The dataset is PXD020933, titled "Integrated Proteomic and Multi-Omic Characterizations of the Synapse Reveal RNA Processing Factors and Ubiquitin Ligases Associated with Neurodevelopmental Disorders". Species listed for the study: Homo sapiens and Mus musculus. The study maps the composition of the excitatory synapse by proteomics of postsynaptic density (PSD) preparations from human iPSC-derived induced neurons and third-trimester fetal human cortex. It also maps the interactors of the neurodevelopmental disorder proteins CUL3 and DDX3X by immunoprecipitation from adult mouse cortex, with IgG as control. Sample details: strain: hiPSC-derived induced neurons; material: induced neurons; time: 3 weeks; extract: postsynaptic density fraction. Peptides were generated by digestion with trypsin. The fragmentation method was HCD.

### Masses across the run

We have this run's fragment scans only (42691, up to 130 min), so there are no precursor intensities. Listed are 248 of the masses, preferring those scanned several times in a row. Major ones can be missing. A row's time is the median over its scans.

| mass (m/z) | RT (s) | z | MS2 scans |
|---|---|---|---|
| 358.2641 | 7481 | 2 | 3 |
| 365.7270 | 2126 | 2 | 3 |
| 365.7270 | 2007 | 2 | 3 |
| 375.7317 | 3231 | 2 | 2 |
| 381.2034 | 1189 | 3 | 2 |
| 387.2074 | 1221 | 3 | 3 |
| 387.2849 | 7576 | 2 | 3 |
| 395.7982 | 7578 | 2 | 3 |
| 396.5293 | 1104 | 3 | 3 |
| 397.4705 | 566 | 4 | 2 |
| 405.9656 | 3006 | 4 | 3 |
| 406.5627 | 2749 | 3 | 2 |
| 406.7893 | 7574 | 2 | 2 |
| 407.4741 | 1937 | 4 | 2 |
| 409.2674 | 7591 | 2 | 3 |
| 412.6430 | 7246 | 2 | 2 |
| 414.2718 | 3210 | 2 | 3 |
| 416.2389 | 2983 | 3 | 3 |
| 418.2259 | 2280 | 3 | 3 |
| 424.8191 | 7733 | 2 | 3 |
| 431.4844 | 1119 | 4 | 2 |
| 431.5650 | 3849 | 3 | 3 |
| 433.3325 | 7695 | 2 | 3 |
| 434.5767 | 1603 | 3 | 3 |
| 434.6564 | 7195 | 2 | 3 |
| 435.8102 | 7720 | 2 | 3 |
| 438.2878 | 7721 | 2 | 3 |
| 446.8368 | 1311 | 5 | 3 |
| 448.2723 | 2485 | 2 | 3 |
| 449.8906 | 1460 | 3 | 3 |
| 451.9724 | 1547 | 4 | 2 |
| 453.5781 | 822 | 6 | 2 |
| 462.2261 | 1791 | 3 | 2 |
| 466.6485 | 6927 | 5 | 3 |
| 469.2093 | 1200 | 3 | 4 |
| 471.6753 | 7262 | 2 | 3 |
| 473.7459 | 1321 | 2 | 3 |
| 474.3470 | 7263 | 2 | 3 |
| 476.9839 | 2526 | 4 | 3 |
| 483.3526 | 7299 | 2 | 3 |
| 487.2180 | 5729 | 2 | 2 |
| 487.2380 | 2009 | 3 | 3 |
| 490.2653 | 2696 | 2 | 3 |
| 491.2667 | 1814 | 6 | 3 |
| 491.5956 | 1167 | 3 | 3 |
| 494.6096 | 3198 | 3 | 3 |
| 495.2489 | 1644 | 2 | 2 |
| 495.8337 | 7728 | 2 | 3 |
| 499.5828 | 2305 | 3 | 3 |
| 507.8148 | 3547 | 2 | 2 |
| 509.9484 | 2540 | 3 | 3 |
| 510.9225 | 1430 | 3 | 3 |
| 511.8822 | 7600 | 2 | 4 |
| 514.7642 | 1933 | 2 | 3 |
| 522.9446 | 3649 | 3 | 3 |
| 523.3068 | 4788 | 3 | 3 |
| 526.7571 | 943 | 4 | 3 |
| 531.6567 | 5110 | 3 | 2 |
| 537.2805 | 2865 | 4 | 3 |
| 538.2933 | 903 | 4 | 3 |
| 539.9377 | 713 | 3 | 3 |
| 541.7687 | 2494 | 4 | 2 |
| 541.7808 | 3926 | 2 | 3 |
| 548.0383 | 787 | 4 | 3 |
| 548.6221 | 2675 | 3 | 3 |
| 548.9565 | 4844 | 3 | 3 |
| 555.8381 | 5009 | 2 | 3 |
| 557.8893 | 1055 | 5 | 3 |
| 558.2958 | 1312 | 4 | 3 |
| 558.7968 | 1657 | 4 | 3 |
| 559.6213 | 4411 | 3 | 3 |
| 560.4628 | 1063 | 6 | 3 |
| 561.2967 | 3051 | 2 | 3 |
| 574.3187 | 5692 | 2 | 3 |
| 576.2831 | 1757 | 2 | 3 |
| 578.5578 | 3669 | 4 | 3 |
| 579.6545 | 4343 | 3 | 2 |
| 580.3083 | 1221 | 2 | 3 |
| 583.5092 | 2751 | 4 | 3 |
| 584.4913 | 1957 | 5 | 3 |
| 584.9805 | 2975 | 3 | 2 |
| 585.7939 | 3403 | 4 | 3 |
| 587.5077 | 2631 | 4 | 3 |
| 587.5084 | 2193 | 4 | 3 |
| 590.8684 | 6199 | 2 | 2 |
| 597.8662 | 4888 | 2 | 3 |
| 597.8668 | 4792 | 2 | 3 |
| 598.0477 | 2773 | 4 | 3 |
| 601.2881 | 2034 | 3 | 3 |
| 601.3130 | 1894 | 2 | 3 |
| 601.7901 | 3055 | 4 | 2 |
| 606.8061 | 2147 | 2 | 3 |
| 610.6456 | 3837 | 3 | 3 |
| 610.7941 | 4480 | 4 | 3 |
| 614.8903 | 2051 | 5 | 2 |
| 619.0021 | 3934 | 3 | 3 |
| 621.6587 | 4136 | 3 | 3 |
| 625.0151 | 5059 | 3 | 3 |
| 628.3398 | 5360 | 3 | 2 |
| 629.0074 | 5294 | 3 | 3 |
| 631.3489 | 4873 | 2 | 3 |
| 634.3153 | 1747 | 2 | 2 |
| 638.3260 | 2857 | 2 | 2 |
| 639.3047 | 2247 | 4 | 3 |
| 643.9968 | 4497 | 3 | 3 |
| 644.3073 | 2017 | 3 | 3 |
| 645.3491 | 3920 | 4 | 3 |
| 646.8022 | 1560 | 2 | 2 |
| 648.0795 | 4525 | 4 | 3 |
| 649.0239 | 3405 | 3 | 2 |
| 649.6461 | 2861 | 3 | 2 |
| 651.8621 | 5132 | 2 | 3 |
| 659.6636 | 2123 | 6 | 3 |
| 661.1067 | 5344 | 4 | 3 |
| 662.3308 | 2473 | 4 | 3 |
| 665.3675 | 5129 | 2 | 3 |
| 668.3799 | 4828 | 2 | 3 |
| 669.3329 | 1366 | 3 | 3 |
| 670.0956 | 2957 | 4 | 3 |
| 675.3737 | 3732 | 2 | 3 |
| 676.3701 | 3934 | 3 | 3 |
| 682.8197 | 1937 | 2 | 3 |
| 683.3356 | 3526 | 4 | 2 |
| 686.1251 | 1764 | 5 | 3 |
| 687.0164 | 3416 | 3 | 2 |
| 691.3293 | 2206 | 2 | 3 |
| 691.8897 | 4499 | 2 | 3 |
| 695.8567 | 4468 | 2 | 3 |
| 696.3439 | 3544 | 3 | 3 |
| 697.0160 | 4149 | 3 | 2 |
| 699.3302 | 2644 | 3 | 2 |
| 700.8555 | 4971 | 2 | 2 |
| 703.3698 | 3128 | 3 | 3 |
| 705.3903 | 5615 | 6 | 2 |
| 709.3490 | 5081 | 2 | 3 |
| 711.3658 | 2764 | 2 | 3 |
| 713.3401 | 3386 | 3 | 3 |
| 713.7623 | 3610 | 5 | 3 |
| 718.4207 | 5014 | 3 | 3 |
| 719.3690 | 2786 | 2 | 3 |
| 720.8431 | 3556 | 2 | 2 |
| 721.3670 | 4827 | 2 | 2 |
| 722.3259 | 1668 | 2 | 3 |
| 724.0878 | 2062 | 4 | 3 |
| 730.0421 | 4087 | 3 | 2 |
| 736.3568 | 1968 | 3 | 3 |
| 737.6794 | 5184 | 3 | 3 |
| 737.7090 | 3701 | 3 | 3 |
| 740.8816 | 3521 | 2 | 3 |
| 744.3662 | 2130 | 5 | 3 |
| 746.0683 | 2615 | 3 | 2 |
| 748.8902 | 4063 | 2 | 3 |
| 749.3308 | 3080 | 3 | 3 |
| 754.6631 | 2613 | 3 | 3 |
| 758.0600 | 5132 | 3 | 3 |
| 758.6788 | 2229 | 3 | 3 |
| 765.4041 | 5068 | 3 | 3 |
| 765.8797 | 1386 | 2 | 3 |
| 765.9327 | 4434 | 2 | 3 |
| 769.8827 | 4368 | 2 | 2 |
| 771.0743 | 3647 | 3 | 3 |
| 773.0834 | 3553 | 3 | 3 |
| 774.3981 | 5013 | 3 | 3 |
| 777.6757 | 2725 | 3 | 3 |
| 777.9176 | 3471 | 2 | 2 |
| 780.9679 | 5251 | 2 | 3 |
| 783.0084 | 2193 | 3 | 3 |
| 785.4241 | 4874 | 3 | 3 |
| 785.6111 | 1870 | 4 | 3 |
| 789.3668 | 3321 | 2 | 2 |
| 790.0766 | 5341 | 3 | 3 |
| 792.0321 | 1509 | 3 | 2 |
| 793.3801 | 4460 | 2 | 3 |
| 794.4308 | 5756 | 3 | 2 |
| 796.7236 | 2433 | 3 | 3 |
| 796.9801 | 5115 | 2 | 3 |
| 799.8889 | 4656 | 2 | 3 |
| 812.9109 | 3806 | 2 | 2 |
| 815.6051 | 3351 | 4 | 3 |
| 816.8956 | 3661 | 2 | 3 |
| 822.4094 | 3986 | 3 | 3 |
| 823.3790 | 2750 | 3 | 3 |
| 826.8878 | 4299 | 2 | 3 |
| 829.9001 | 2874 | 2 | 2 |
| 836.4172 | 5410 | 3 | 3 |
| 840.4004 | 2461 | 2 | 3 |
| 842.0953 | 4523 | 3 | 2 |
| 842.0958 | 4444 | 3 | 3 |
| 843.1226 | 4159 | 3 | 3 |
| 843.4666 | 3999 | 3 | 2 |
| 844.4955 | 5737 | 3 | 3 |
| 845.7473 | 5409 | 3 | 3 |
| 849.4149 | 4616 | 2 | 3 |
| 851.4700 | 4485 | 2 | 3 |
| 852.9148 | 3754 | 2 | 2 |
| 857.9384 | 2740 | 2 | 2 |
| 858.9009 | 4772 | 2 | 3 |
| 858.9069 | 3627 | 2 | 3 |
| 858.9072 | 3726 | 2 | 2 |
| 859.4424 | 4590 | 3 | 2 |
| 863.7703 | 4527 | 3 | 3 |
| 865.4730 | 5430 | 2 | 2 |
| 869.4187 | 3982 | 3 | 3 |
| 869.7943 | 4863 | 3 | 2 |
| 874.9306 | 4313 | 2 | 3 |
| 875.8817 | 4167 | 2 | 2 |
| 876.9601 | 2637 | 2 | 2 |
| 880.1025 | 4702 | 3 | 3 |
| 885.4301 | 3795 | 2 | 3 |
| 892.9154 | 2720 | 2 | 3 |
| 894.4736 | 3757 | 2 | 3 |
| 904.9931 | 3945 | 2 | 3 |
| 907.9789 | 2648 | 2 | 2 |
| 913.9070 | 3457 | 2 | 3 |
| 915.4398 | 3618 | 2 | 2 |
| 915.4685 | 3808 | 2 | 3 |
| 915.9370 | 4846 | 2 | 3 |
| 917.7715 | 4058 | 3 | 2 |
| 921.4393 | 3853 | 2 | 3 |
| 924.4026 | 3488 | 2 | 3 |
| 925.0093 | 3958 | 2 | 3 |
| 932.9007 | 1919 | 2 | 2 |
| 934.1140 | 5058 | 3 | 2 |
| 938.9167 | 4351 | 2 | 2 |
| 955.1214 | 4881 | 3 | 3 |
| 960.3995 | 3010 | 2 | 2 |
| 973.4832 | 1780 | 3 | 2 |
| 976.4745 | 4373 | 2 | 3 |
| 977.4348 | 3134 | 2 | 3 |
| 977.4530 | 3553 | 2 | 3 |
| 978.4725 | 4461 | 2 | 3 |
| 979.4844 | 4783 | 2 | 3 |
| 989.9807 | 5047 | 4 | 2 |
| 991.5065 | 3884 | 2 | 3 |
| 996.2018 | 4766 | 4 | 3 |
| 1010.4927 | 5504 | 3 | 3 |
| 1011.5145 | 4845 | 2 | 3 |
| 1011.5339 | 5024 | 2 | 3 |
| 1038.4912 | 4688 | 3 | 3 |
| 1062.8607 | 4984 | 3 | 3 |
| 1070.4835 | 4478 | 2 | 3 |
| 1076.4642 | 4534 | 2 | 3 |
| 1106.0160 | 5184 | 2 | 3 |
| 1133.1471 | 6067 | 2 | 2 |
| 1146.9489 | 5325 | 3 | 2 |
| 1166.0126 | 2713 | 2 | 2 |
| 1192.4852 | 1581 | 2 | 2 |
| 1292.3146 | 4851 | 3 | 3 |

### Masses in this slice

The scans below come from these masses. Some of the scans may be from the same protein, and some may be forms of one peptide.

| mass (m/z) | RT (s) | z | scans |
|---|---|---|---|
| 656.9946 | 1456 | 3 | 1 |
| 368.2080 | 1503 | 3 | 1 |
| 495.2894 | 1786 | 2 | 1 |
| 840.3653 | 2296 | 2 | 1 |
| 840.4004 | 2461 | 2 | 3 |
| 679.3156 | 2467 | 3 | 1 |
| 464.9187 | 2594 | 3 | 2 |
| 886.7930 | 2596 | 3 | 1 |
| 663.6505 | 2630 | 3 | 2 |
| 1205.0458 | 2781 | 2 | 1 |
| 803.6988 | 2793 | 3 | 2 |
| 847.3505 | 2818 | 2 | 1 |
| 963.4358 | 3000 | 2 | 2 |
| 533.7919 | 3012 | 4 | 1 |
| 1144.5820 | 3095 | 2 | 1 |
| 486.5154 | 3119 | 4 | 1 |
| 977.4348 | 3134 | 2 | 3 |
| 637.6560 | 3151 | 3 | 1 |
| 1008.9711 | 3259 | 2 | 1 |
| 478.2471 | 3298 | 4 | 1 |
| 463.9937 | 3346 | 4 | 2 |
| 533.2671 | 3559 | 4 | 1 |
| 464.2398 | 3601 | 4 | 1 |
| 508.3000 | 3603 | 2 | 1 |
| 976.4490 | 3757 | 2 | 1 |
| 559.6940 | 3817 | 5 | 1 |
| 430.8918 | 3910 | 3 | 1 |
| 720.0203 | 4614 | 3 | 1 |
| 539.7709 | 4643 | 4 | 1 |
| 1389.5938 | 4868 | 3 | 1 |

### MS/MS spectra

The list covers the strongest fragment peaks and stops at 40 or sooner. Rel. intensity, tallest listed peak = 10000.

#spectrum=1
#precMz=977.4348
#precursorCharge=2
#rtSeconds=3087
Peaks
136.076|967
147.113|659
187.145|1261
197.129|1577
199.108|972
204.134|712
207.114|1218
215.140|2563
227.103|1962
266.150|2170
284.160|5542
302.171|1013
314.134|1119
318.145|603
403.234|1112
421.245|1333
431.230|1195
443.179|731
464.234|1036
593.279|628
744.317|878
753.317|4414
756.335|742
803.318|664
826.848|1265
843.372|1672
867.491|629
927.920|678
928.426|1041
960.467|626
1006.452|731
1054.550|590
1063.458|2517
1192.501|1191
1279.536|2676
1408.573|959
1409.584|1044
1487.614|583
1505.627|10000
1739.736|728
Top candidate: ITSFPESEGYSYETS[+27.9949]TK
Estimated probability: 0.55
Next best: ITSFPESEGYSYET[+27.9949]STK 0.15; ITSFPESEGYSYETST[+27.9949]K 0.15
Too few site-determining ions to place the modification firmly.
Protein: Microtubule-associated protein 1B (MAP1B, P46821)
Peak labels (first sequence):
imm Y 136.076
y1 147.113
a2 187.145
b2-H2O 197.129
internal PE-CO 199.108
b2 215.140
internal PE 227.103
b3-H2O 284.160
b3 302.171
internal PES 314.134
b4-H2O 431.230
internal PESE 443.179
y4 464.234
y5 593.279
y13-H2O^2 744.317
y13^2 753.317
y6 756.335
y14^2 826.848
y7 843.372
y9 1063.458
y10 1192.501
y11 1279.536
y12 1408.573
y12 M+1 1409.584
y13-H2O 1487.614
y13 1505.627
y15 1739.736

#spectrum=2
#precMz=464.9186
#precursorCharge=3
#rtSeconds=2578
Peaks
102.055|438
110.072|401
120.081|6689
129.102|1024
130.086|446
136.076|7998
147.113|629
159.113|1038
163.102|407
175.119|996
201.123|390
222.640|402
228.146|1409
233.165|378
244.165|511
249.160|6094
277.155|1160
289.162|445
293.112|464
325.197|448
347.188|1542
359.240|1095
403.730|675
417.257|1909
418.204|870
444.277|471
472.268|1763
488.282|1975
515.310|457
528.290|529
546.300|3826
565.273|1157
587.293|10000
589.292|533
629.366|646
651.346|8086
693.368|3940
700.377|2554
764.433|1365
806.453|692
Top candidate: RAPFDLFENRK
Estimated probability: 0.99
Protein: Heat shock protein HSP 90-alpha (HSP90AA1, P07900)
Peak labels:
imm E 102.055
imm F 120.081
y1-H2O 129.102
y1-NH3 130.086
y1 147.113
b3^2 163.102
b2 228.146
b3 325.197
y5^2 347.188
y6^2 403.730
y3 417.257
b4 472.268
y4-H2O 528.290
y4 546.300
b5 587.293
y5 693.368
b6 700.377
y6 806.453
Likely also present: YLYEIAR/2 at m/z 464.25, with y1 175.119, b2 277.155, y3 359.240, y4 488.282, y5 651.346, y6 764.433

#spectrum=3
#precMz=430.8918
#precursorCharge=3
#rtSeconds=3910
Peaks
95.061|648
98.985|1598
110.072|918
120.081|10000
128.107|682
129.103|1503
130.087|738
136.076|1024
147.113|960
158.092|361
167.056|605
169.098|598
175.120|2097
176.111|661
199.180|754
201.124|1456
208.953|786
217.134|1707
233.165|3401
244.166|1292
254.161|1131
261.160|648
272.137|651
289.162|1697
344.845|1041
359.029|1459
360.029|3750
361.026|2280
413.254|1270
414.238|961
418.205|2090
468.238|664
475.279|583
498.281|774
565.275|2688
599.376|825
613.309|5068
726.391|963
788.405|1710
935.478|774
Top candidate: [+26.0157]-RAPFDLFENR
Estimated probability: 0.85
Protein: Heat shock protein HSP 90-alpha (HSP90AA1, P07900)
Peak labels:
imm F 120.081
y1-NH3 158.092
internal AP 169.098
y1 175.120
b3^2 176.111
internal LF-CO 233.165
b2 254.161
internal LF 261.160
y2-NH3 272.137
y2 289.162
y3 418.205
b4 498.281
y4 565.275
b5 613.309
b6 726.391

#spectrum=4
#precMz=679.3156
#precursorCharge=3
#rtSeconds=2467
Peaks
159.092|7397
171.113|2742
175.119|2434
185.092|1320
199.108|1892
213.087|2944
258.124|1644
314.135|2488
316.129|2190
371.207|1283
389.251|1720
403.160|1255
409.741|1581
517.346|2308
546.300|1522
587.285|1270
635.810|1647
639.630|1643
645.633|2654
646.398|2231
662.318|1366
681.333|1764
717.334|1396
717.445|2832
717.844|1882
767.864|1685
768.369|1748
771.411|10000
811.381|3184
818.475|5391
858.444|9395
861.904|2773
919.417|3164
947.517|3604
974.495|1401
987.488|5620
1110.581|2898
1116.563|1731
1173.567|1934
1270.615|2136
Top candidate: TPDTSTYC[+57.0215]YETAEKITR
Estimated probability: 0.99
Protein: Microtubule-associated protein 1B (MAP1B, P46821)
Peak labels:
a2 171.113
y1 175.119
internal PD-CO 185.092
b2 199.108
internal PD 213.087
b3 314.135
y3 389.251
y7^2 409.741
y4 517.346
y10^2 635.810
y16^3 645.633
y11^2 717.334
y12^2 767.864
y12^2 M+1 768.369
y13^2 811.381
y7 818.475
y14^2 861.904
y15^2 919.417
y8 947.517
y9 1110.581
y10 1270.615

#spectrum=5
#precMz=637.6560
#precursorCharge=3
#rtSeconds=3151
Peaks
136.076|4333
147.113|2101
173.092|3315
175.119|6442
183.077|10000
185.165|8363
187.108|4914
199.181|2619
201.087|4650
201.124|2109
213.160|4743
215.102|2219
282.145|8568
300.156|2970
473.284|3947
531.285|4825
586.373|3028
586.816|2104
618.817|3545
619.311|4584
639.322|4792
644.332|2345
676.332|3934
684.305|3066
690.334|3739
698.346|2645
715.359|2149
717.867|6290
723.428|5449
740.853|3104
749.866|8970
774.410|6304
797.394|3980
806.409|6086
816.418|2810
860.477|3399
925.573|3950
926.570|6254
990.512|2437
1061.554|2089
Top candidate: [+42.0106]-ASVLFDTM[+15.9949]QHHLALNR
Estimated probability: 0.85
Protein: Microtubule-associated protein 1B (MAP1B, P46821)
Peak labels:
a2 173.092
y1 175.119
b2-H2O 183.077
internal VL-CO 185.165
internal SV 187.108
b2 201.087
internal VL 213.160
b3-H2O 282.145
b3 300.156
y4 473.284
y5 586.373
y10-CH4SO^2 586.816
y10^2 618.817
y11-CH4SO^2 644.332
y11^2 676.332
y12-CH4SO^2 717.867
y6 723.428
y12^2 749.866
y13-CH4SO^2 774.410
y13^2 806.409

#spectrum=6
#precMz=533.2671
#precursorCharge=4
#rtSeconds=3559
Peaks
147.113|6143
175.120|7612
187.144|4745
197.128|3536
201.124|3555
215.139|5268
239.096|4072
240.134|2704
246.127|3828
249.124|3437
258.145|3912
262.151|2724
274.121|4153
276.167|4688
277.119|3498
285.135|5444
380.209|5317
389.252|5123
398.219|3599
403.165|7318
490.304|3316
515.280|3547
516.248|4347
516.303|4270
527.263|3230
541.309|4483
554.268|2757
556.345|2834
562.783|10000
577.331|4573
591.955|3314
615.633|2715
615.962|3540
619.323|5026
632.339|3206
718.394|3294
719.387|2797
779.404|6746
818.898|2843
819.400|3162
Top candidate: C[+57.0215]LELFTELAEDKENYKK
Estimated probability: 0.90
Protein: Heat shock protein HSP 90-alpha (HSP90AA1, P07900)
Peak labels:
y1 147.113
a2 246.127
b2 274.121
b3 403.165
b4 516.248
y8^2 527.263
y9-NH3^2 554.268
y9^2 562.783
y10^2 619.323

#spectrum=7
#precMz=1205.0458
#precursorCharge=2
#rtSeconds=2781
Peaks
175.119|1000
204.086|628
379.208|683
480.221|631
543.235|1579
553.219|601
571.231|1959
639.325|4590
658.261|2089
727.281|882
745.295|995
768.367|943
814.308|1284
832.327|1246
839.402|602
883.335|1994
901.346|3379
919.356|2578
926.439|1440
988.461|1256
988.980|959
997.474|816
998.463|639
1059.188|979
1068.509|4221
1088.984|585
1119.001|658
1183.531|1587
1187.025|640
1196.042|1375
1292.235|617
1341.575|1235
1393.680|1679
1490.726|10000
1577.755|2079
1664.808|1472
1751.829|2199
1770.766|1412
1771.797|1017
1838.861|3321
Top candidate: TATC[+57.0215]HSSSSPPIDAASAEPYGFR
Estimated probability: 0.99
Protein: Microtubule-associated protein 1B (MAP1B, P46821)
Peak labels:
y1 175.119
y3 379.208
a5 543.235
b5-H2O 553.219
b5 571.231
y5 639.325
b6 658.261
b7-H2O 727.281
b7 745.295
y6 768.367
b8-H2O 814.308
b8 832.327
y7 839.402
b9-H2O 901.346
b9 919.356
y8 926.439
y19^2 988.461
y9 997.474
y10 1068.509
y21^2 1119.001
y11 1183.531
p-H2O^2 1196.042
b13 1341.575
y13 1393.680
y14 1490.726
y15 1577.755
y16 1664.808
y17 1751.829
b18 1770.766
y18 1838.861

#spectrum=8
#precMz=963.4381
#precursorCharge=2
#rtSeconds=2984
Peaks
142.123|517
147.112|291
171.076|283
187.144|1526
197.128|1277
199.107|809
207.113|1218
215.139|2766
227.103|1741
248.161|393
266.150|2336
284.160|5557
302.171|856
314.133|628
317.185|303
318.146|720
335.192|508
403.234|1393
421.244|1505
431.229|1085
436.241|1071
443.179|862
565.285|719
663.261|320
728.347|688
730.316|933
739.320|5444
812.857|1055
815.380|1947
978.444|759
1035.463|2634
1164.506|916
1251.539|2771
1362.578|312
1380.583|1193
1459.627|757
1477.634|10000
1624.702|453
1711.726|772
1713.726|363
Top candidate: ITSFPESEGYSYETSTK
Estimated probability: 0.99
Protein: Microtubule-associated protein 1B (MAP1B, P46821)
Peak labels:
y1 147.112
a2 187.144
b2-H2O 197.128
internal PE-CO 199.107
b2 215.139
internal PE 227.103
y2 248.161
b3-H2O 284.160
b3 302.171
internal PES 314.133
y3-H2O 317.185
y3 335.192
b4-H2O 431.229
y4 436.241
internal PESE 443.179
y5 565.285
internal PESEGY 663.261
y6 728.347
y13-H2O^2 730.316
y13^2 739.320
y14^2 812.857
y7 815.380
y8 978.444
y9 1035.463
y10 1164.506
y11 1251.539
y12-H2O 1362.578
y12 1380.583
y13-H2O 1459.627
y13 1477.634
y14 1624.702
y15 1711.726

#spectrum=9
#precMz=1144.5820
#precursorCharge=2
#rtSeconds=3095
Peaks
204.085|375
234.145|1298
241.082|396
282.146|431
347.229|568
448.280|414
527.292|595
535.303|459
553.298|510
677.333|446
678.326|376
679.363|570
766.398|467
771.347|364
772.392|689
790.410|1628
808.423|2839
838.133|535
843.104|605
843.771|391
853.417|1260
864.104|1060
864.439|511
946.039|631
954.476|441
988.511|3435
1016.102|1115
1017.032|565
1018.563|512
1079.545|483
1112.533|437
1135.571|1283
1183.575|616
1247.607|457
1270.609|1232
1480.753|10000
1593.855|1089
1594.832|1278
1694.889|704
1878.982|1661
Top candidate: GPTGPPSTLPLSTQTSSGSSTLSK
Estimated probability: 0.99
Protein: Arf-GAP with SH3 domain, ANK repeat and PH domain-containing protein 1 (ASAP1, Q9ULH1)
Peak labels:
y2 234.145
internal PPS 282.146
y3 347.229
y4 448.280
y5 535.303
b8-H2O 677.333
y7 679.363
y8 766.398
b9-H2O 790.410
b9 808.423
y9 853.417
y10 954.476
y20^2 988.511
y21^2 1017.032
b11 1018.563
p-H2O^2 1135.571
y12 1183.575
y13 1270.609
y15 1480.753
y16 1593.855
y17 1694.889
y19 1878.982

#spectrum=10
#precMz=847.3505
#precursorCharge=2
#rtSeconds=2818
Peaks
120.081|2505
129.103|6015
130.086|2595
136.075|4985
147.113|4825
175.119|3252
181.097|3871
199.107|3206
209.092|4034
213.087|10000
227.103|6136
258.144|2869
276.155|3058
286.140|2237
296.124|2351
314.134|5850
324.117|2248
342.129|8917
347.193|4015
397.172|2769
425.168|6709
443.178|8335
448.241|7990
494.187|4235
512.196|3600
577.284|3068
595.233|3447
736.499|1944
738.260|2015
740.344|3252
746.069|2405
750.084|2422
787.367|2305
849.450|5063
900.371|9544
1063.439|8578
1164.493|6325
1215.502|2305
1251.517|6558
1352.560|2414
Top candidate: [+27.9949]-TPDTSTYC[+57.0215]YETAEK
Estimated probability: 0.90
Protein: Microtubule-associated protein 1B (MAP1B, P46821)
Peak labels:
y1-H2O 129.103
y1-NH3 130.086
imm Y 136.075
y1 147.113
a2 199.107
b2-H2O 209.092
internal PD 213.087
b2 227.103
y2-H2O 258.144
y2 276.155
a3 314.134
b3-H2O 324.117
b3 342.129
y3 347.193
b4-H2O 425.168
b4 443.178
y4 448.241
b5-H2O 512.196
y5 577.284
y6 740.344
y7 900.371
y8 1063.439
y9 1164.493
y10 1251.517
y11 1352.560

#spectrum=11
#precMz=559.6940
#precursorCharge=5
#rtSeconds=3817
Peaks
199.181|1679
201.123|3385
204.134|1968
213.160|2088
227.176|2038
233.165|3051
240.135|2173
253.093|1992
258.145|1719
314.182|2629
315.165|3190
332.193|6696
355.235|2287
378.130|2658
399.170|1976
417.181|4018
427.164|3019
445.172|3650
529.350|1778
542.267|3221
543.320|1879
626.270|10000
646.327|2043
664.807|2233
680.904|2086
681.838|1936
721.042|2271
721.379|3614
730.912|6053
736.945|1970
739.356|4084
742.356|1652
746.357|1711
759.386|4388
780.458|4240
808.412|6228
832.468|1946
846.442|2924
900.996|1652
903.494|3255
Top candidate: ASVLFDTMQHHLALNRDLSTPGLEK isolated at M+1
Estimated probability: 0.45
Protein: Microtubule-associated protein 1B (MAP1B, P46821), if the peptide is right
Peak labels:
b3-H2O 240.135
b3 258.145
y5 543.320
b12-H2O^2 681.838
y19^3 721.042
y19^3 M+1 721.379
y20^3 759.386
y21^3 808.412
y15^2 832.468
y16^2 900.996

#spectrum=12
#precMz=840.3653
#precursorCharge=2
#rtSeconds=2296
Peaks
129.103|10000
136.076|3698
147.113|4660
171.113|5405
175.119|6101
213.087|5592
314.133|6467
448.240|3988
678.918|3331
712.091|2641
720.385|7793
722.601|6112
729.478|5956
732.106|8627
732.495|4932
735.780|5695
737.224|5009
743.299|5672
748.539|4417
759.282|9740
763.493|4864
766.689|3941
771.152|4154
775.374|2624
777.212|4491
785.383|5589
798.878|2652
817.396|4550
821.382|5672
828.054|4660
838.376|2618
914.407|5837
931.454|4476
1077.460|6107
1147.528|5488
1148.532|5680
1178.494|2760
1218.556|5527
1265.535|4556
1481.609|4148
Top candidate: TPDTSTYC[+57.0215]YE[+14.0157]TAEK
Estimated probability: 0.85
Protein: Microtubule-associated protein 1B (MAP1B, P46821)
Peak labels:
y1-H2O 129.103
imm Y 136.076
y1 147.113
a2 171.113
b3 314.133
y4 448.240
y8 1077.460
y9 1178.494
y10 1265.535
y12 1481.609

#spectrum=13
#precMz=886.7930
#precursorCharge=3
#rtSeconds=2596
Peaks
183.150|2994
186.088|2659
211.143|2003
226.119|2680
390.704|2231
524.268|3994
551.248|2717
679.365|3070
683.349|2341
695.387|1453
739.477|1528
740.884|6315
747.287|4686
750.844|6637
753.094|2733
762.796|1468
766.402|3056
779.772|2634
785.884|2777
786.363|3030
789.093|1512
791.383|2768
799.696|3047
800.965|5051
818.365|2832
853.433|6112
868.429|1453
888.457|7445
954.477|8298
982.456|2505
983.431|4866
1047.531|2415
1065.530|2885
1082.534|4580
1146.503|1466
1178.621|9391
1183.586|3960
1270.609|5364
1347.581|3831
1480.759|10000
Relative to scan 9, this peptide measures about 370.21 Da heavier. Shared peaks include scan 9's y7, y8, y9, y10, y12, y13 and y15. Moved by the same mass: scan 9's b9 to 1178.621 (b13 here).
Top candidate: NAGKGPTGPPSTLPLSTQTSSGSSTLSK
Estimated probability: 0.90
Protein: Arf-GAP with SH3 domain, ANK repeat and PH domain-containing protein 1 (ASAP1, Q9ULH1)
Peak labels:
internal LP-CO 183.150
b2 186.088
internal LP 211.143
b9^2 390.704
b12-H2O^2 524.268
y7 679.365
b8 683.349
y15^2 740.884
y8 766.402
y9 853.433
y10 954.477
b12-H2O 1047.531
b12 1065.530
y11 1082.534
b13 1178.621
y12 1183.586
y13 1270.609
y15 1480.759

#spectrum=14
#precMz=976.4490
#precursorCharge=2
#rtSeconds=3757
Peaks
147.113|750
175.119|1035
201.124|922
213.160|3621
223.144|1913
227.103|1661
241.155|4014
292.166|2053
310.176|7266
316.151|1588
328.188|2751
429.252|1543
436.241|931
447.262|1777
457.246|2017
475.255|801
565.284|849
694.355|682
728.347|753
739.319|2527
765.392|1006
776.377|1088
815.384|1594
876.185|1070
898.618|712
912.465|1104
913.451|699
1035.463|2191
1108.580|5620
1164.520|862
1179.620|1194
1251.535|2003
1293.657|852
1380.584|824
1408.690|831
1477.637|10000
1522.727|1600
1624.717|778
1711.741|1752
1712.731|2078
Compared with scan 8, the neutral mass is about 26.02 Da heavier. The peaks in common include scan 8's y7, y9, y11, y12, y13, y13^2, y14 and y15. Shifted by that mass: that scan's b2 to 241.155, b3 to 328.188.
Top candidate: [+26.0157]-ITSFPESEGYSYETSTK
Estimated probability: 0.85
Protein: Microtubule-associated protein 1B (MAP1B, P46821)
Peak labels:
y1 147.113
a2 213.160
b2-H2O 223.144
internal PE 227.103
b2 241.155
b3-H2O 310.176
b3 328.188
y4 436.241
a4 447.262
b4-H2O 457.246
b4 475.255
y5 565.284
y6 728.347
y13^2 739.319
y7 815.384
y9 1035.463
y11 1251.535
y12 1380.584
y13 1477.637
y14 1624.717
y15 1711.741
y15 M+1 1712.731

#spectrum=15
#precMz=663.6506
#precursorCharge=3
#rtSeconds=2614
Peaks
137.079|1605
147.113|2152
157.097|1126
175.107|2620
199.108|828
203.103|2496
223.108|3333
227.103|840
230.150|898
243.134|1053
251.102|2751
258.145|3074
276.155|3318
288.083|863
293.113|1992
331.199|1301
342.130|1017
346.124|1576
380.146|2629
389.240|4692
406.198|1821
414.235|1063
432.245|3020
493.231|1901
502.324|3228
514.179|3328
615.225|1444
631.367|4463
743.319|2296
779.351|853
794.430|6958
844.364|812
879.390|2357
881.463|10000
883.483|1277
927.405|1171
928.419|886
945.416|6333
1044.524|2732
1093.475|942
Top candidate: TTKTPEDGDYSYEIIEK
Estimated probability: 0.99
Protein: Microtubule-associated protein 1B (MAP1B, P46821)
Peak labels:
y1 147.113
b3-H2O^2 157.097
a2 175.107
internal TP 199.108
b2 203.103
internal YS-CO 223.108
internal PE 227.103
internal TK 230.150
internal EI 243.134
internal YS 251.102
y2-H2O 258.145
y2 276.155
internal DGD 288.083
internal YE 293.113
b3 331.199
internal PED 342.130
internal SYE 380.146
y3 389.240
internal YEI 406.198
b4-H2O 414.235
b4 432.245
internal SYEI 493.231
y4 502.324
internal PEDGD 514.179
y5 631.367
y13^2 779.351
y6 794.430
y7 881.463
b9-H2O 927.405
b9 945.416
y8 1044.524

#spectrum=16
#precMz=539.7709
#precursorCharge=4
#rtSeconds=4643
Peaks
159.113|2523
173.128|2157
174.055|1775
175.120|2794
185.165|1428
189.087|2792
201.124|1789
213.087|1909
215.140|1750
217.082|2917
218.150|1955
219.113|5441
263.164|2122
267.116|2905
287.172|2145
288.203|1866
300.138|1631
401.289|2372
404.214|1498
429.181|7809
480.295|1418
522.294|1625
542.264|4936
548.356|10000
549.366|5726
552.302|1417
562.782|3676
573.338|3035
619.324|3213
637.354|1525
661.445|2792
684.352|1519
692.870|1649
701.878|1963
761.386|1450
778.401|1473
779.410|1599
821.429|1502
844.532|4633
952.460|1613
Top candidate: [+26.0157]-C[+57.0215]LELFTELAEDKENYKK
Estimated probability: 0.40
Protein: Heat shock protein HSP 90-alpha (HSP90AA1, P07900), if the peptide is right
Peak labels:
b2 300.138
b3 429.181
b4 542.264
y9^2 562.782
y10^2 619.324

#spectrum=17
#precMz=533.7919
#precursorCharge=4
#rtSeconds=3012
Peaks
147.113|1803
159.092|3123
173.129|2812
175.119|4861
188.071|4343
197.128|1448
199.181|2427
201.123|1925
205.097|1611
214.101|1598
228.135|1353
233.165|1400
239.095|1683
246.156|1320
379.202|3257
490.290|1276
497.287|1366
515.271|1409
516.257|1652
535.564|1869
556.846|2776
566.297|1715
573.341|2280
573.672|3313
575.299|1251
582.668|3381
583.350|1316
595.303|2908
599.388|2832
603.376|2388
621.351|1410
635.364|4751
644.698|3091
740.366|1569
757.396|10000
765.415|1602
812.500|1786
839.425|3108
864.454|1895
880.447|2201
Top candidate: [+42.0106]-LDSGKELHINLIPNKQDR
Estimated probability: 0.35
Protein: Heat shock protein HSP 90-alpha (HSP90AA1, P07900), if the peptide is right
Peak labels:
y1 175.119
y6^2 379.202
b10-H2O^2 566.297
b10^2 575.299
y16^3 621.351
y6-NH3 740.366
y6 757.396

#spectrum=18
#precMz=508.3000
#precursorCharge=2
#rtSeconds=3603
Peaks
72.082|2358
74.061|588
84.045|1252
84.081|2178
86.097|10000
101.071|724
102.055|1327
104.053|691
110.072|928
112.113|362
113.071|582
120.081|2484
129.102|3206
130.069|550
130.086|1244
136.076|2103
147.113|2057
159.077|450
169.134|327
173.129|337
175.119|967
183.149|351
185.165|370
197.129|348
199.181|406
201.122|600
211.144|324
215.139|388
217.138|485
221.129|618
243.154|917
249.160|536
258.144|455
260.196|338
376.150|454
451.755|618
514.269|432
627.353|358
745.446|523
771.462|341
Top candidate: [+26.0157]-IMKDILEK
Estimated probability: 0.55
Protein: Heat shock protein HSP 90-alpha (HSP90AA1, P07900), if the peptide is right
Peak labels:
imm E-H2O 84.045
imm K-NH3 84.081
imm L/I 86.097
imm E 102.055
imm M 104.053
a1 112.113
y1-H2O 129.102
y1-NH3 130.086
y1 147.113
a2 243.154
y2-H2O 258.144
b4 514.269
b5 627.353
y6 745.446

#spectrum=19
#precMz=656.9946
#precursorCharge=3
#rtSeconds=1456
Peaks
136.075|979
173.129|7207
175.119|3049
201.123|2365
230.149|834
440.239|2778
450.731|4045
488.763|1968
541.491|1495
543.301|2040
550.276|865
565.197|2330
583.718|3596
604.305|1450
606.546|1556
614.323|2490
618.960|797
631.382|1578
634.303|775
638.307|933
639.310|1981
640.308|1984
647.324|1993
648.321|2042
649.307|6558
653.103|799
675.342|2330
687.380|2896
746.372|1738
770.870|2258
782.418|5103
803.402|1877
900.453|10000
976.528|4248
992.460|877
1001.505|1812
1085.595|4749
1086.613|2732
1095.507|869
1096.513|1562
Top candidate: TVTYKHM[+15.9949]DPPPAPVQDR isolated at M+1
Estimated probability: 0.90
Protein: Microtubule-associated protein 1B (MAP1B, P46821)
Peak labels:
imm Y 136.075
a2 173.129
y1 175.119
b2 201.123
y8^2 440.239
y9^2 488.763
y5 614.323
y7 782.418
y9 976.528
b8 992.460

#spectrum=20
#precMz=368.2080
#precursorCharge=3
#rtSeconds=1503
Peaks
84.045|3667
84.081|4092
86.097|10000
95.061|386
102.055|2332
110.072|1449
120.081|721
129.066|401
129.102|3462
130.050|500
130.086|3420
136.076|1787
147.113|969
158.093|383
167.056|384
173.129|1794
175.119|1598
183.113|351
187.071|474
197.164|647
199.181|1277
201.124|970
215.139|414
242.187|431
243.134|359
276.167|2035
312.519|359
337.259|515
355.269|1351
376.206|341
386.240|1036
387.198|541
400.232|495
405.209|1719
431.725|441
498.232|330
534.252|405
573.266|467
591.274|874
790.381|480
Top candidate: KVELVEETR
Estimated probability: 0.98
Protein: Regulator of G-protein signaling 22 (RGS22, Q8NE09)
Peak labels:
imm E-H2O 84.045
imm K-NH3 84.081
imm L/I 86.097
imm E 102.055
y1-NH3 158.093
y1 175.119
y2 276.167
y3-H2O 387.198
y3 405.209
y4 534.252

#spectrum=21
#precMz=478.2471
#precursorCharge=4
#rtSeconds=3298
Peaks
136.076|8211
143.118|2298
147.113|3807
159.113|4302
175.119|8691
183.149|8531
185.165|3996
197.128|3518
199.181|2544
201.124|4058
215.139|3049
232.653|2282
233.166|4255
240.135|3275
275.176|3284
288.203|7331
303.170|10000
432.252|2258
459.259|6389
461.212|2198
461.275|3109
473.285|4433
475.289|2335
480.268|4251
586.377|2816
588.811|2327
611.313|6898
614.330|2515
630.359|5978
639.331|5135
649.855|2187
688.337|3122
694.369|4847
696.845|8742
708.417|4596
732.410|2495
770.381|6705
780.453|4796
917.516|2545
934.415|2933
Against scan 5, the neutral mass is about 0.99 Da lighter. Recurring here: that scan's y1, y4 and y5.
Top candidate: ASVLFDTMQHH[+57.0215]LALNR
Estimated probability: 0.85
Protein: Microtubule-associated protein 1B (MAP1B, P46821)
Peak labels:
y1 175.119
b3-H2O 240.135
y7^2 459.259
y4 473.285
y5 586.377
y9^2 588.811
y10^2 639.331
y11-NH3^2 688.337
y11^2 696.845
y12^2 770.381
y6 780.453
y7 917.516

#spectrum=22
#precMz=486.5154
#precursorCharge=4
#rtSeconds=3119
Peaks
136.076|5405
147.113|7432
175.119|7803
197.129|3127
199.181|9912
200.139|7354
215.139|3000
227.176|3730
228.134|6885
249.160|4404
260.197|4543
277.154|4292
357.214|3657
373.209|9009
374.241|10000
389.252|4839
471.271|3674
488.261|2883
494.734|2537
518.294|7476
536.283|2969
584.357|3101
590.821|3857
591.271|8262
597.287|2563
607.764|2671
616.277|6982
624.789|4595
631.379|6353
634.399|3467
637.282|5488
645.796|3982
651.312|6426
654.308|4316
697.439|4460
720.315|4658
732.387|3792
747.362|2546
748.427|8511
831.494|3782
Top candidate: [+27.9949]-KHLEINPDHSIIETLR
Estimated probability: 0.30
Next best: K[+27.9949]HLEINPDHSIIETLR 0.05
Too few site-determining ions to place the modification firmly.
Protein: Heat shock protein HSP 90-alpha (HSP90AA1, P07900), if the peptide is right
Peak labels (first sequence):
y1 175.119
y3 389.252
y4 518.294
b4 536.283
y10^2 590.821
y5 631.379
y7 831.494

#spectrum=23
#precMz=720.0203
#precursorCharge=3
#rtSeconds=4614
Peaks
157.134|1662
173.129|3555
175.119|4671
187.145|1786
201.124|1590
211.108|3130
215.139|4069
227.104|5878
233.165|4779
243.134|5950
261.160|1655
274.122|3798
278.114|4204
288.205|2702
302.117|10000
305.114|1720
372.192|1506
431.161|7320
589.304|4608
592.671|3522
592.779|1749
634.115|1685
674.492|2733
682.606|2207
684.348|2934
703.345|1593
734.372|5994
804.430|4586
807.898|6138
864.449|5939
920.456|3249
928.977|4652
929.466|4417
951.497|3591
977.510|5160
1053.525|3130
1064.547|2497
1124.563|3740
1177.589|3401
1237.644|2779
Top candidate: [+27.9949]-C[+57.0215]LELFTELAEDKENYKK
Estimated probability: 0.30
Protein: Heat shock protein HSP 90-alpha (HSP90AA1, P07900), if the peptide is right
Peak labels:
a2 274.122
b2 302.117
internal KEN 372.192
b3 431.161
y12^2 734.372
y13^2 807.898
y14^2 864.449
y15-NH3^2 920.456
y15^2 928.977
y8 1053.525
y9 1124.563
y10 1237.644

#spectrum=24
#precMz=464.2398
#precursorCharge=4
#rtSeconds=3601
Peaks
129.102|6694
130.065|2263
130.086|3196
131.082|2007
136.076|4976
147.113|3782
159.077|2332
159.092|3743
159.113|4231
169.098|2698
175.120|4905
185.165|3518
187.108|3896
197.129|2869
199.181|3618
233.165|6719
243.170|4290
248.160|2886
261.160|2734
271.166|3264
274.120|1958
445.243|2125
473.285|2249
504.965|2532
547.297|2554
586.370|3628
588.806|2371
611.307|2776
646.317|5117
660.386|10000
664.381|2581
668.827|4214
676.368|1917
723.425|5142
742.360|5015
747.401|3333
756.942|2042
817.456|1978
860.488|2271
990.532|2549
Relative to scan 21, this peptide measures about 56.03 Da lighter. Shared peaks include scan 21's y1, y4 and y5. Moved by the same mass, divided by the ion's charge: that scan's y10^2 to 611.307, y11^2 to 668.827, y12^2 to 742.360.
Top candidate: ASVLFDTMQ[+0.9840]HHLALNR
Estimated probability: 0.95
Protein: Microtubule-associated protein 1B (MAP1B, P46821)
Peak labels:
a2 131.082
b2 159.077
y1 175.120
y4 473.285
y5 586.370
y10^2 611.307
y11^2 668.827
y6 723.425
y12^2 742.360
y7 860.488

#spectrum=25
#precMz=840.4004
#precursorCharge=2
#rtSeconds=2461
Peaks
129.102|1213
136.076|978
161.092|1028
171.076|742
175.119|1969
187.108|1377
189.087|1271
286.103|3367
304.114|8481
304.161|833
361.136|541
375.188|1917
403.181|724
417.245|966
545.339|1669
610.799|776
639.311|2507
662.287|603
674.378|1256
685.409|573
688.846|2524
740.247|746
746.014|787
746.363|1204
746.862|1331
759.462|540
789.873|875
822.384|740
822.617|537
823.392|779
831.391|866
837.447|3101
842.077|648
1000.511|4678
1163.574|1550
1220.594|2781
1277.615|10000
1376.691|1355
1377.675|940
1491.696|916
Top candidate: TSDVGGYYYEKIER
Estimated probability: 0.99
Protein: Microtubule-associated protein 1B (MAP1B, P46821)
Peak labels:
imm Y 136.076
a2 161.092
b2-H2O 171.076
y1 175.119
b2 189.087
b3-H2O 286.103
b3 304.114
y2 304.161
a4 375.188
b4 403.181
y3 417.245
y4 545.339
y9^2 610.799
y10^2 639.311
y5 674.378
y11^2 688.846
y12^2 746.363
y12^2 M+1 746.862
y13^2 789.873
p-H2O^2 831.391
y6 837.447
y7 1000.511
y8 1163.574
y9 1220.594
y10 1277.615
y11 1376.691

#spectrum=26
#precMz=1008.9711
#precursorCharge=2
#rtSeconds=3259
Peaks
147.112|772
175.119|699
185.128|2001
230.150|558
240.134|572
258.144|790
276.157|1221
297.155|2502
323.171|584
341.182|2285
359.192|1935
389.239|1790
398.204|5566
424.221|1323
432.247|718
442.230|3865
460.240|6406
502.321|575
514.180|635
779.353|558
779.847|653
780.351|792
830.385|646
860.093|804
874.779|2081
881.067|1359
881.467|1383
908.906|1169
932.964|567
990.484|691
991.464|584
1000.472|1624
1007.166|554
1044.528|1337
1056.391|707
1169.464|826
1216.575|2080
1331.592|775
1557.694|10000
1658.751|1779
Compared with scan 15, this peptide measures about 28.00 Da heavier. Recurring here: scan 15's y1, y2, y3, y4, y7, y8 and y13^2. Moved by the same mass: scan 15's b3 to 359.192, b4 to 460.240.
Top candidate: [+27.9949]-TTKTPEDGDYSYEIIEK
Estimated probability: 0.80
Next best: TTK[+27.9949]TPEDGDYSYEIIEK 0.05
Too few site-determining ions to place the modification firmly.
Protein: Microtubule-associated protein 1B (MAP1B, P46821)
Peak labels (first sequence):
y1 147.112
internal TK 230.150
y2-H2O 258.144
y2 276.157
b3-H2O 341.182
b3 359.192
y3 389.239
a4 432.247
b4-H2O 442.230
b4 460.240
y4 502.321
internal PEDGD 514.180
y13^2 779.353
y7 881.467
p-NH3^2 1000.472
y8 1044.528
y10 1216.575
y11 1331.592
y13 1557.694
y14 1658.751

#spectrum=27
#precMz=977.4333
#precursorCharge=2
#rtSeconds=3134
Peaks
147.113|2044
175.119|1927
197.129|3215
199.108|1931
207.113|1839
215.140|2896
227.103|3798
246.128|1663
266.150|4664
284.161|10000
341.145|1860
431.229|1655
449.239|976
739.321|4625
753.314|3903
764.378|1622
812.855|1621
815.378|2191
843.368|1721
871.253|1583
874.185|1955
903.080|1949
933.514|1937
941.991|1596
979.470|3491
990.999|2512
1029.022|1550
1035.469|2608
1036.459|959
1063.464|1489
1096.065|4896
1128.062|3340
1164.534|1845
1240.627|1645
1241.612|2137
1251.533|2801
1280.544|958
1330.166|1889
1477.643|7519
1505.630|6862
Top candidate: unknown

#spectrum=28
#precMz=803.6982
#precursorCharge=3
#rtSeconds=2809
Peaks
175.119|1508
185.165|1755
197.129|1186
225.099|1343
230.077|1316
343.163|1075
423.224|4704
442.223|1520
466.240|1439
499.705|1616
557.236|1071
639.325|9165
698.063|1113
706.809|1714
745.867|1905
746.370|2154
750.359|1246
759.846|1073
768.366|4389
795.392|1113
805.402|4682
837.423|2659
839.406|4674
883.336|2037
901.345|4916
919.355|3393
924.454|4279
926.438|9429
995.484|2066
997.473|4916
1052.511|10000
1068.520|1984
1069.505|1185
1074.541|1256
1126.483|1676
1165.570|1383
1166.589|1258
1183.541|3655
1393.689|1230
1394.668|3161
The same neutral mass as scan 7, in a different charge state and at about the same time. Shared peaks include that scan's y1, y5, y6, y7, y8, y9, y10 and y11.
Top candidate: TATC[+57.0215]HSSSSPPIDAASAEPYGFR
Estimated probability: 0.99
Protein: Microtubule-associated protein 1B (MAP1B, P46821)
Peak labels:
y1 175.119
internal HS 225.099
internal PPID 423.224
b10-H2O^2 499.705
b11^2 557.236
y5 639.325
b14^2 706.809
y14^2 745.867
y14^2 M+1 746.370
y6-H2O 750.359
y6 768.366
y7 839.406
b9-H2O 901.345
b9 919.355
y8 926.438
y9 997.473
y10 1068.520
y11 1183.541

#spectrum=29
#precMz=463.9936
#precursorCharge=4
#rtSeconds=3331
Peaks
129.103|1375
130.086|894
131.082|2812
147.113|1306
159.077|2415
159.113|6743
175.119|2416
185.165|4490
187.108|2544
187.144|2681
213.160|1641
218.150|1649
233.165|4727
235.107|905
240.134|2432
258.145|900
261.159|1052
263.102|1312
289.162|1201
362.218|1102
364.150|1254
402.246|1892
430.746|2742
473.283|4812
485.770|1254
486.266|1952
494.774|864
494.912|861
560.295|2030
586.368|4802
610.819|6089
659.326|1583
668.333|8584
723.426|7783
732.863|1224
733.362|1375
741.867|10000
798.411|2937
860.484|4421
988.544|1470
Compared with scan 21, the neutral mass is about 57.01 Da lighter. The peaks in common include scan 21's y1, y4 and y5. Moved by the same mass, divided by the ion's charge: scan 21's y6 to 723.426, y7 to 860.484, y7^2 to 430.746, y9^2 to 560.295, y10^2 to 610.819.
Top candidate: ASVLFDTMQHHLALNR
Estimated probability: 0.99
Protein: Microtubule-associated protein 1B (MAP1B, P46821)
Peak labels:
a2 131.082
b2 159.077
internal SV-CO 159.113
y1 175.119
internal VL-CO 185.165
internal SV 187.108
internal VL 213.160
internal LF-CO 233.165
internal FD-CO 235.107
b3-H2O 240.134
b3 258.145
internal LF 261.159
internal FD 263.102
y2 289.162
y6^2 362.218
internal FDT 364.150
y3 402.246
y7^2 430.746
y4 473.283
y8-NH3^2 486.266
y8^2 494.774
y12^3 494.912
y9^2 560.295
y5 586.368
y10^2 610.819
y11-H2O^2 659.326
y11^2 668.333
y6 723.426
y12-H2O^2 732.863
y12-H2O^2 M+1 733.362
y12^2 741.867
y13^2 798.411
y7 860.484
y8 988.544

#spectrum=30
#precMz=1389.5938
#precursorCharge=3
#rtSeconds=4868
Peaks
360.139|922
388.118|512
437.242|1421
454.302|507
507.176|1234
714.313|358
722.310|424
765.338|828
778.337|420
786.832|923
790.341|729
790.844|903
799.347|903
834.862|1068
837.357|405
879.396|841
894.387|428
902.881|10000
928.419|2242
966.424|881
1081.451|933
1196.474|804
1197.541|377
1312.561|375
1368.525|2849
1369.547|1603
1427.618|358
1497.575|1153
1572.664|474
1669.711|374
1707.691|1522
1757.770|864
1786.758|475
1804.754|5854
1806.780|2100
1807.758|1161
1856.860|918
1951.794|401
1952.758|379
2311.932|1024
Top candidate: LGLGIDEDDPTADDTSAAVTEEM[+15.9949]PPLEGDDDTSRMEEVD
Estimated probability: 0.90
Protein: Heat shock protein HSP 90-alpha (HSP90AA1, P07900)
Peak labels:
internal TEE 360.139
internal PPLE 437.242
b5 454.302
internal TEEM[+15.9949] 507.176
y6 778.337
y16^2 902.881
b9 928.419
y8 966.424
y9 1081.451
y10 1196.474
y12 1368.525
b14 1427.618
y13 1497.575
y15 1707.691
b18 1757.770
y16-H2O 1786.758
y16 1804.754
b19 1856.860
y17 1951.794

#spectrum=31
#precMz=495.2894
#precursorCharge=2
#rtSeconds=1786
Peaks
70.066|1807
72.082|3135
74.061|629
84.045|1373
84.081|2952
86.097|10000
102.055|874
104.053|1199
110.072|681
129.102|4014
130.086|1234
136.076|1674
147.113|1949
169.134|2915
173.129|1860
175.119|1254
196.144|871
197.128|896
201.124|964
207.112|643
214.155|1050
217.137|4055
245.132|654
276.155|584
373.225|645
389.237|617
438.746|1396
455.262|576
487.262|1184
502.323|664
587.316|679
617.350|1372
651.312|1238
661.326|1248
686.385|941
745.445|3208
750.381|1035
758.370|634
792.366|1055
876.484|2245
Top candidate: IMKDILEK
Estimated probability: 0.99
Protein: Heat shock protein HSP 90-alpha (HSP90AA1, P07900)
Peak labels:
imm E-H2O 84.045
imm K-NH3 84.081
imm L/I 86.097
imm E 102.055
imm M 104.053
y1-H2O 129.102
y1-NH3 130.086
y1 147.113
a2 217.137
b2 245.132
y2 276.155
b3 373.225
y3 389.237
y7^2 438.746
y4 502.323
y5 617.350
y6 745.445
y7 876.484

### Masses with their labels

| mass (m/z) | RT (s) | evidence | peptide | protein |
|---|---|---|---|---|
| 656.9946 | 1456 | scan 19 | TVTYKHM[+15.9949]DPPPAPVQDR isolated at M+1 | MAP1B |
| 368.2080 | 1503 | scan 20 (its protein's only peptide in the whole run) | KVELVEETR | RGS22 (rests on one peptide) |
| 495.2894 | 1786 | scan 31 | IMKDILEK | HSP90AA1 |
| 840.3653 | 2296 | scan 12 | TPDTSTYC[+57.0215]YE[+14.0157]TAEK | MAP1B |
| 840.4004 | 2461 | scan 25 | TSDVGGYYYEKIER | MAP1B |
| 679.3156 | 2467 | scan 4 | TPDTSTYC[+57.0215]YETAEKITR | MAP1B |
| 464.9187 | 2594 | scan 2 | RAPFDLFENRK | HSP90AA1 |
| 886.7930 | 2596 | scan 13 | NAGKGPTGPPSTLPLSTQTSSGSSTLSK | ASAP1 |
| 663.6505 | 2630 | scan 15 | TTKTPEDGDYSYEIIEK | MAP1B |
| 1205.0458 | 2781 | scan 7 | TATC[+57.0215]HSSSSPPIDAASAEPYGFR | MAP1B |
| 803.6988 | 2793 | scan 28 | TATC[+57.0215]HSSSSPPIDAASAEPYGFR | MAP1B |
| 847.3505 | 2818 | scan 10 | [+27.9949]-TPDTSTYC[+57.0215]YETAEK | MAP1B |
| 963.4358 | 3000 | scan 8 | ITSFPESEGYSYETSTK | MAP1B |
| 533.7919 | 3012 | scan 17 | [+42.0106]-LDSGKELHINLIPNKQDR (only a guess) | HSP90AA1, if the peptide is right |
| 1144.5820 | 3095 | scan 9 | GPTGPPSTLPLSTQTSSGSSTLSK | ASAP1 |
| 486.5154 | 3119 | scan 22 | [+27.9949]-KHLEINPDHSIIETLR (only a guess) | HSP90AA1, if the peptide is right |
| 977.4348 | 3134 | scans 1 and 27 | ITSFPESEGYSYETS[+27.9949]TK (site uncertain) | MAP1B |
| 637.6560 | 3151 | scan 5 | [+42.0106]-ASVLFDTM[+15.9949]QHHLALNR | MAP1B |
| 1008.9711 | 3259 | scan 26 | [+27.9949]-TTKTPEDGDYSYEIIEK (site uncertain) | MAP1B |
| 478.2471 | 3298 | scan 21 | ASVLFDTMQHH[+57.0215]LALNR | MAP1B |
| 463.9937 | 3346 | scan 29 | ASVLFDTMQHHLALNR | MAP1B |
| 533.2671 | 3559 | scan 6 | C[+57.0215]LELFTELAEDKENYKK | HSP90AA1 |
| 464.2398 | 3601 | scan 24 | ASVLFDTMQ[+0.9840]HHLALNR | MAP1B |
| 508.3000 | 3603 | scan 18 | [+26.0157]-IMKDILEK (uncertain) | HSP90AA1, if the peptide is right |
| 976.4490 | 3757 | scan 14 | [+26.0157]-ITSFPESEGYSYETSTK | MAP1B |
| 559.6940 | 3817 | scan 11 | ASVLFDTMQHHLALNRDLSTPGLEK isolated at M+1 (only a guess) | MAP1B, if the peptide is right |
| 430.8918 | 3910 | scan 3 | [+26.0157]-RAPFDLFENR | HSP90AA1 |
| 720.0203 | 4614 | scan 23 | [+27.9949]-C[+57.0215]LELFTELAEDKENYKK (only a guess) | HSP90AA1, if the peptide is right |
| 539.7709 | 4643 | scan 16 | [+26.0157]-C[+57.0215]LELFTELAEDKENYKK (only a guess) | HSP90AA1, if the peptide is right |
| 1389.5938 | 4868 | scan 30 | LGLGIDEDDPTADDTSAAVTEEM[+15.9949]PPLEGDDDTSRMEEVD | HSP90AA1 |

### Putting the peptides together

- Scans 1, 4, 5, 7, 8, 10, 12, 14, 15, 19, 21, 24, 25, 26, 28 and 29: 8 peptides of Microtubule-associated protein 1B (MAP1B, P46821). These scans cover residues 1811-1849, 1898-1911, 1929-1945, 2014-2030, 2034-2050 and 2192-2208 of its 2468 residues. Scan 11 may belong here too.
- Scans 2, 3, 6, 30 and 31: 5 peptides of Heat shock protein HSP 90-alpha (HSP90AA1, P07900). These scans cover residues 346-356, 420-436, 574-581 and 694-732 of its 732 residues. Scans 16, 17, 18, 22 and 23 may belong here too.
- Scans 9 and 13: 2 peptides of Arf-GAP with SH3 domain, ANK repeat and PH domain-containing protein 1 (ASAP1, Q9ULH1). These scans cover residues 797-824 of its 1129 residues.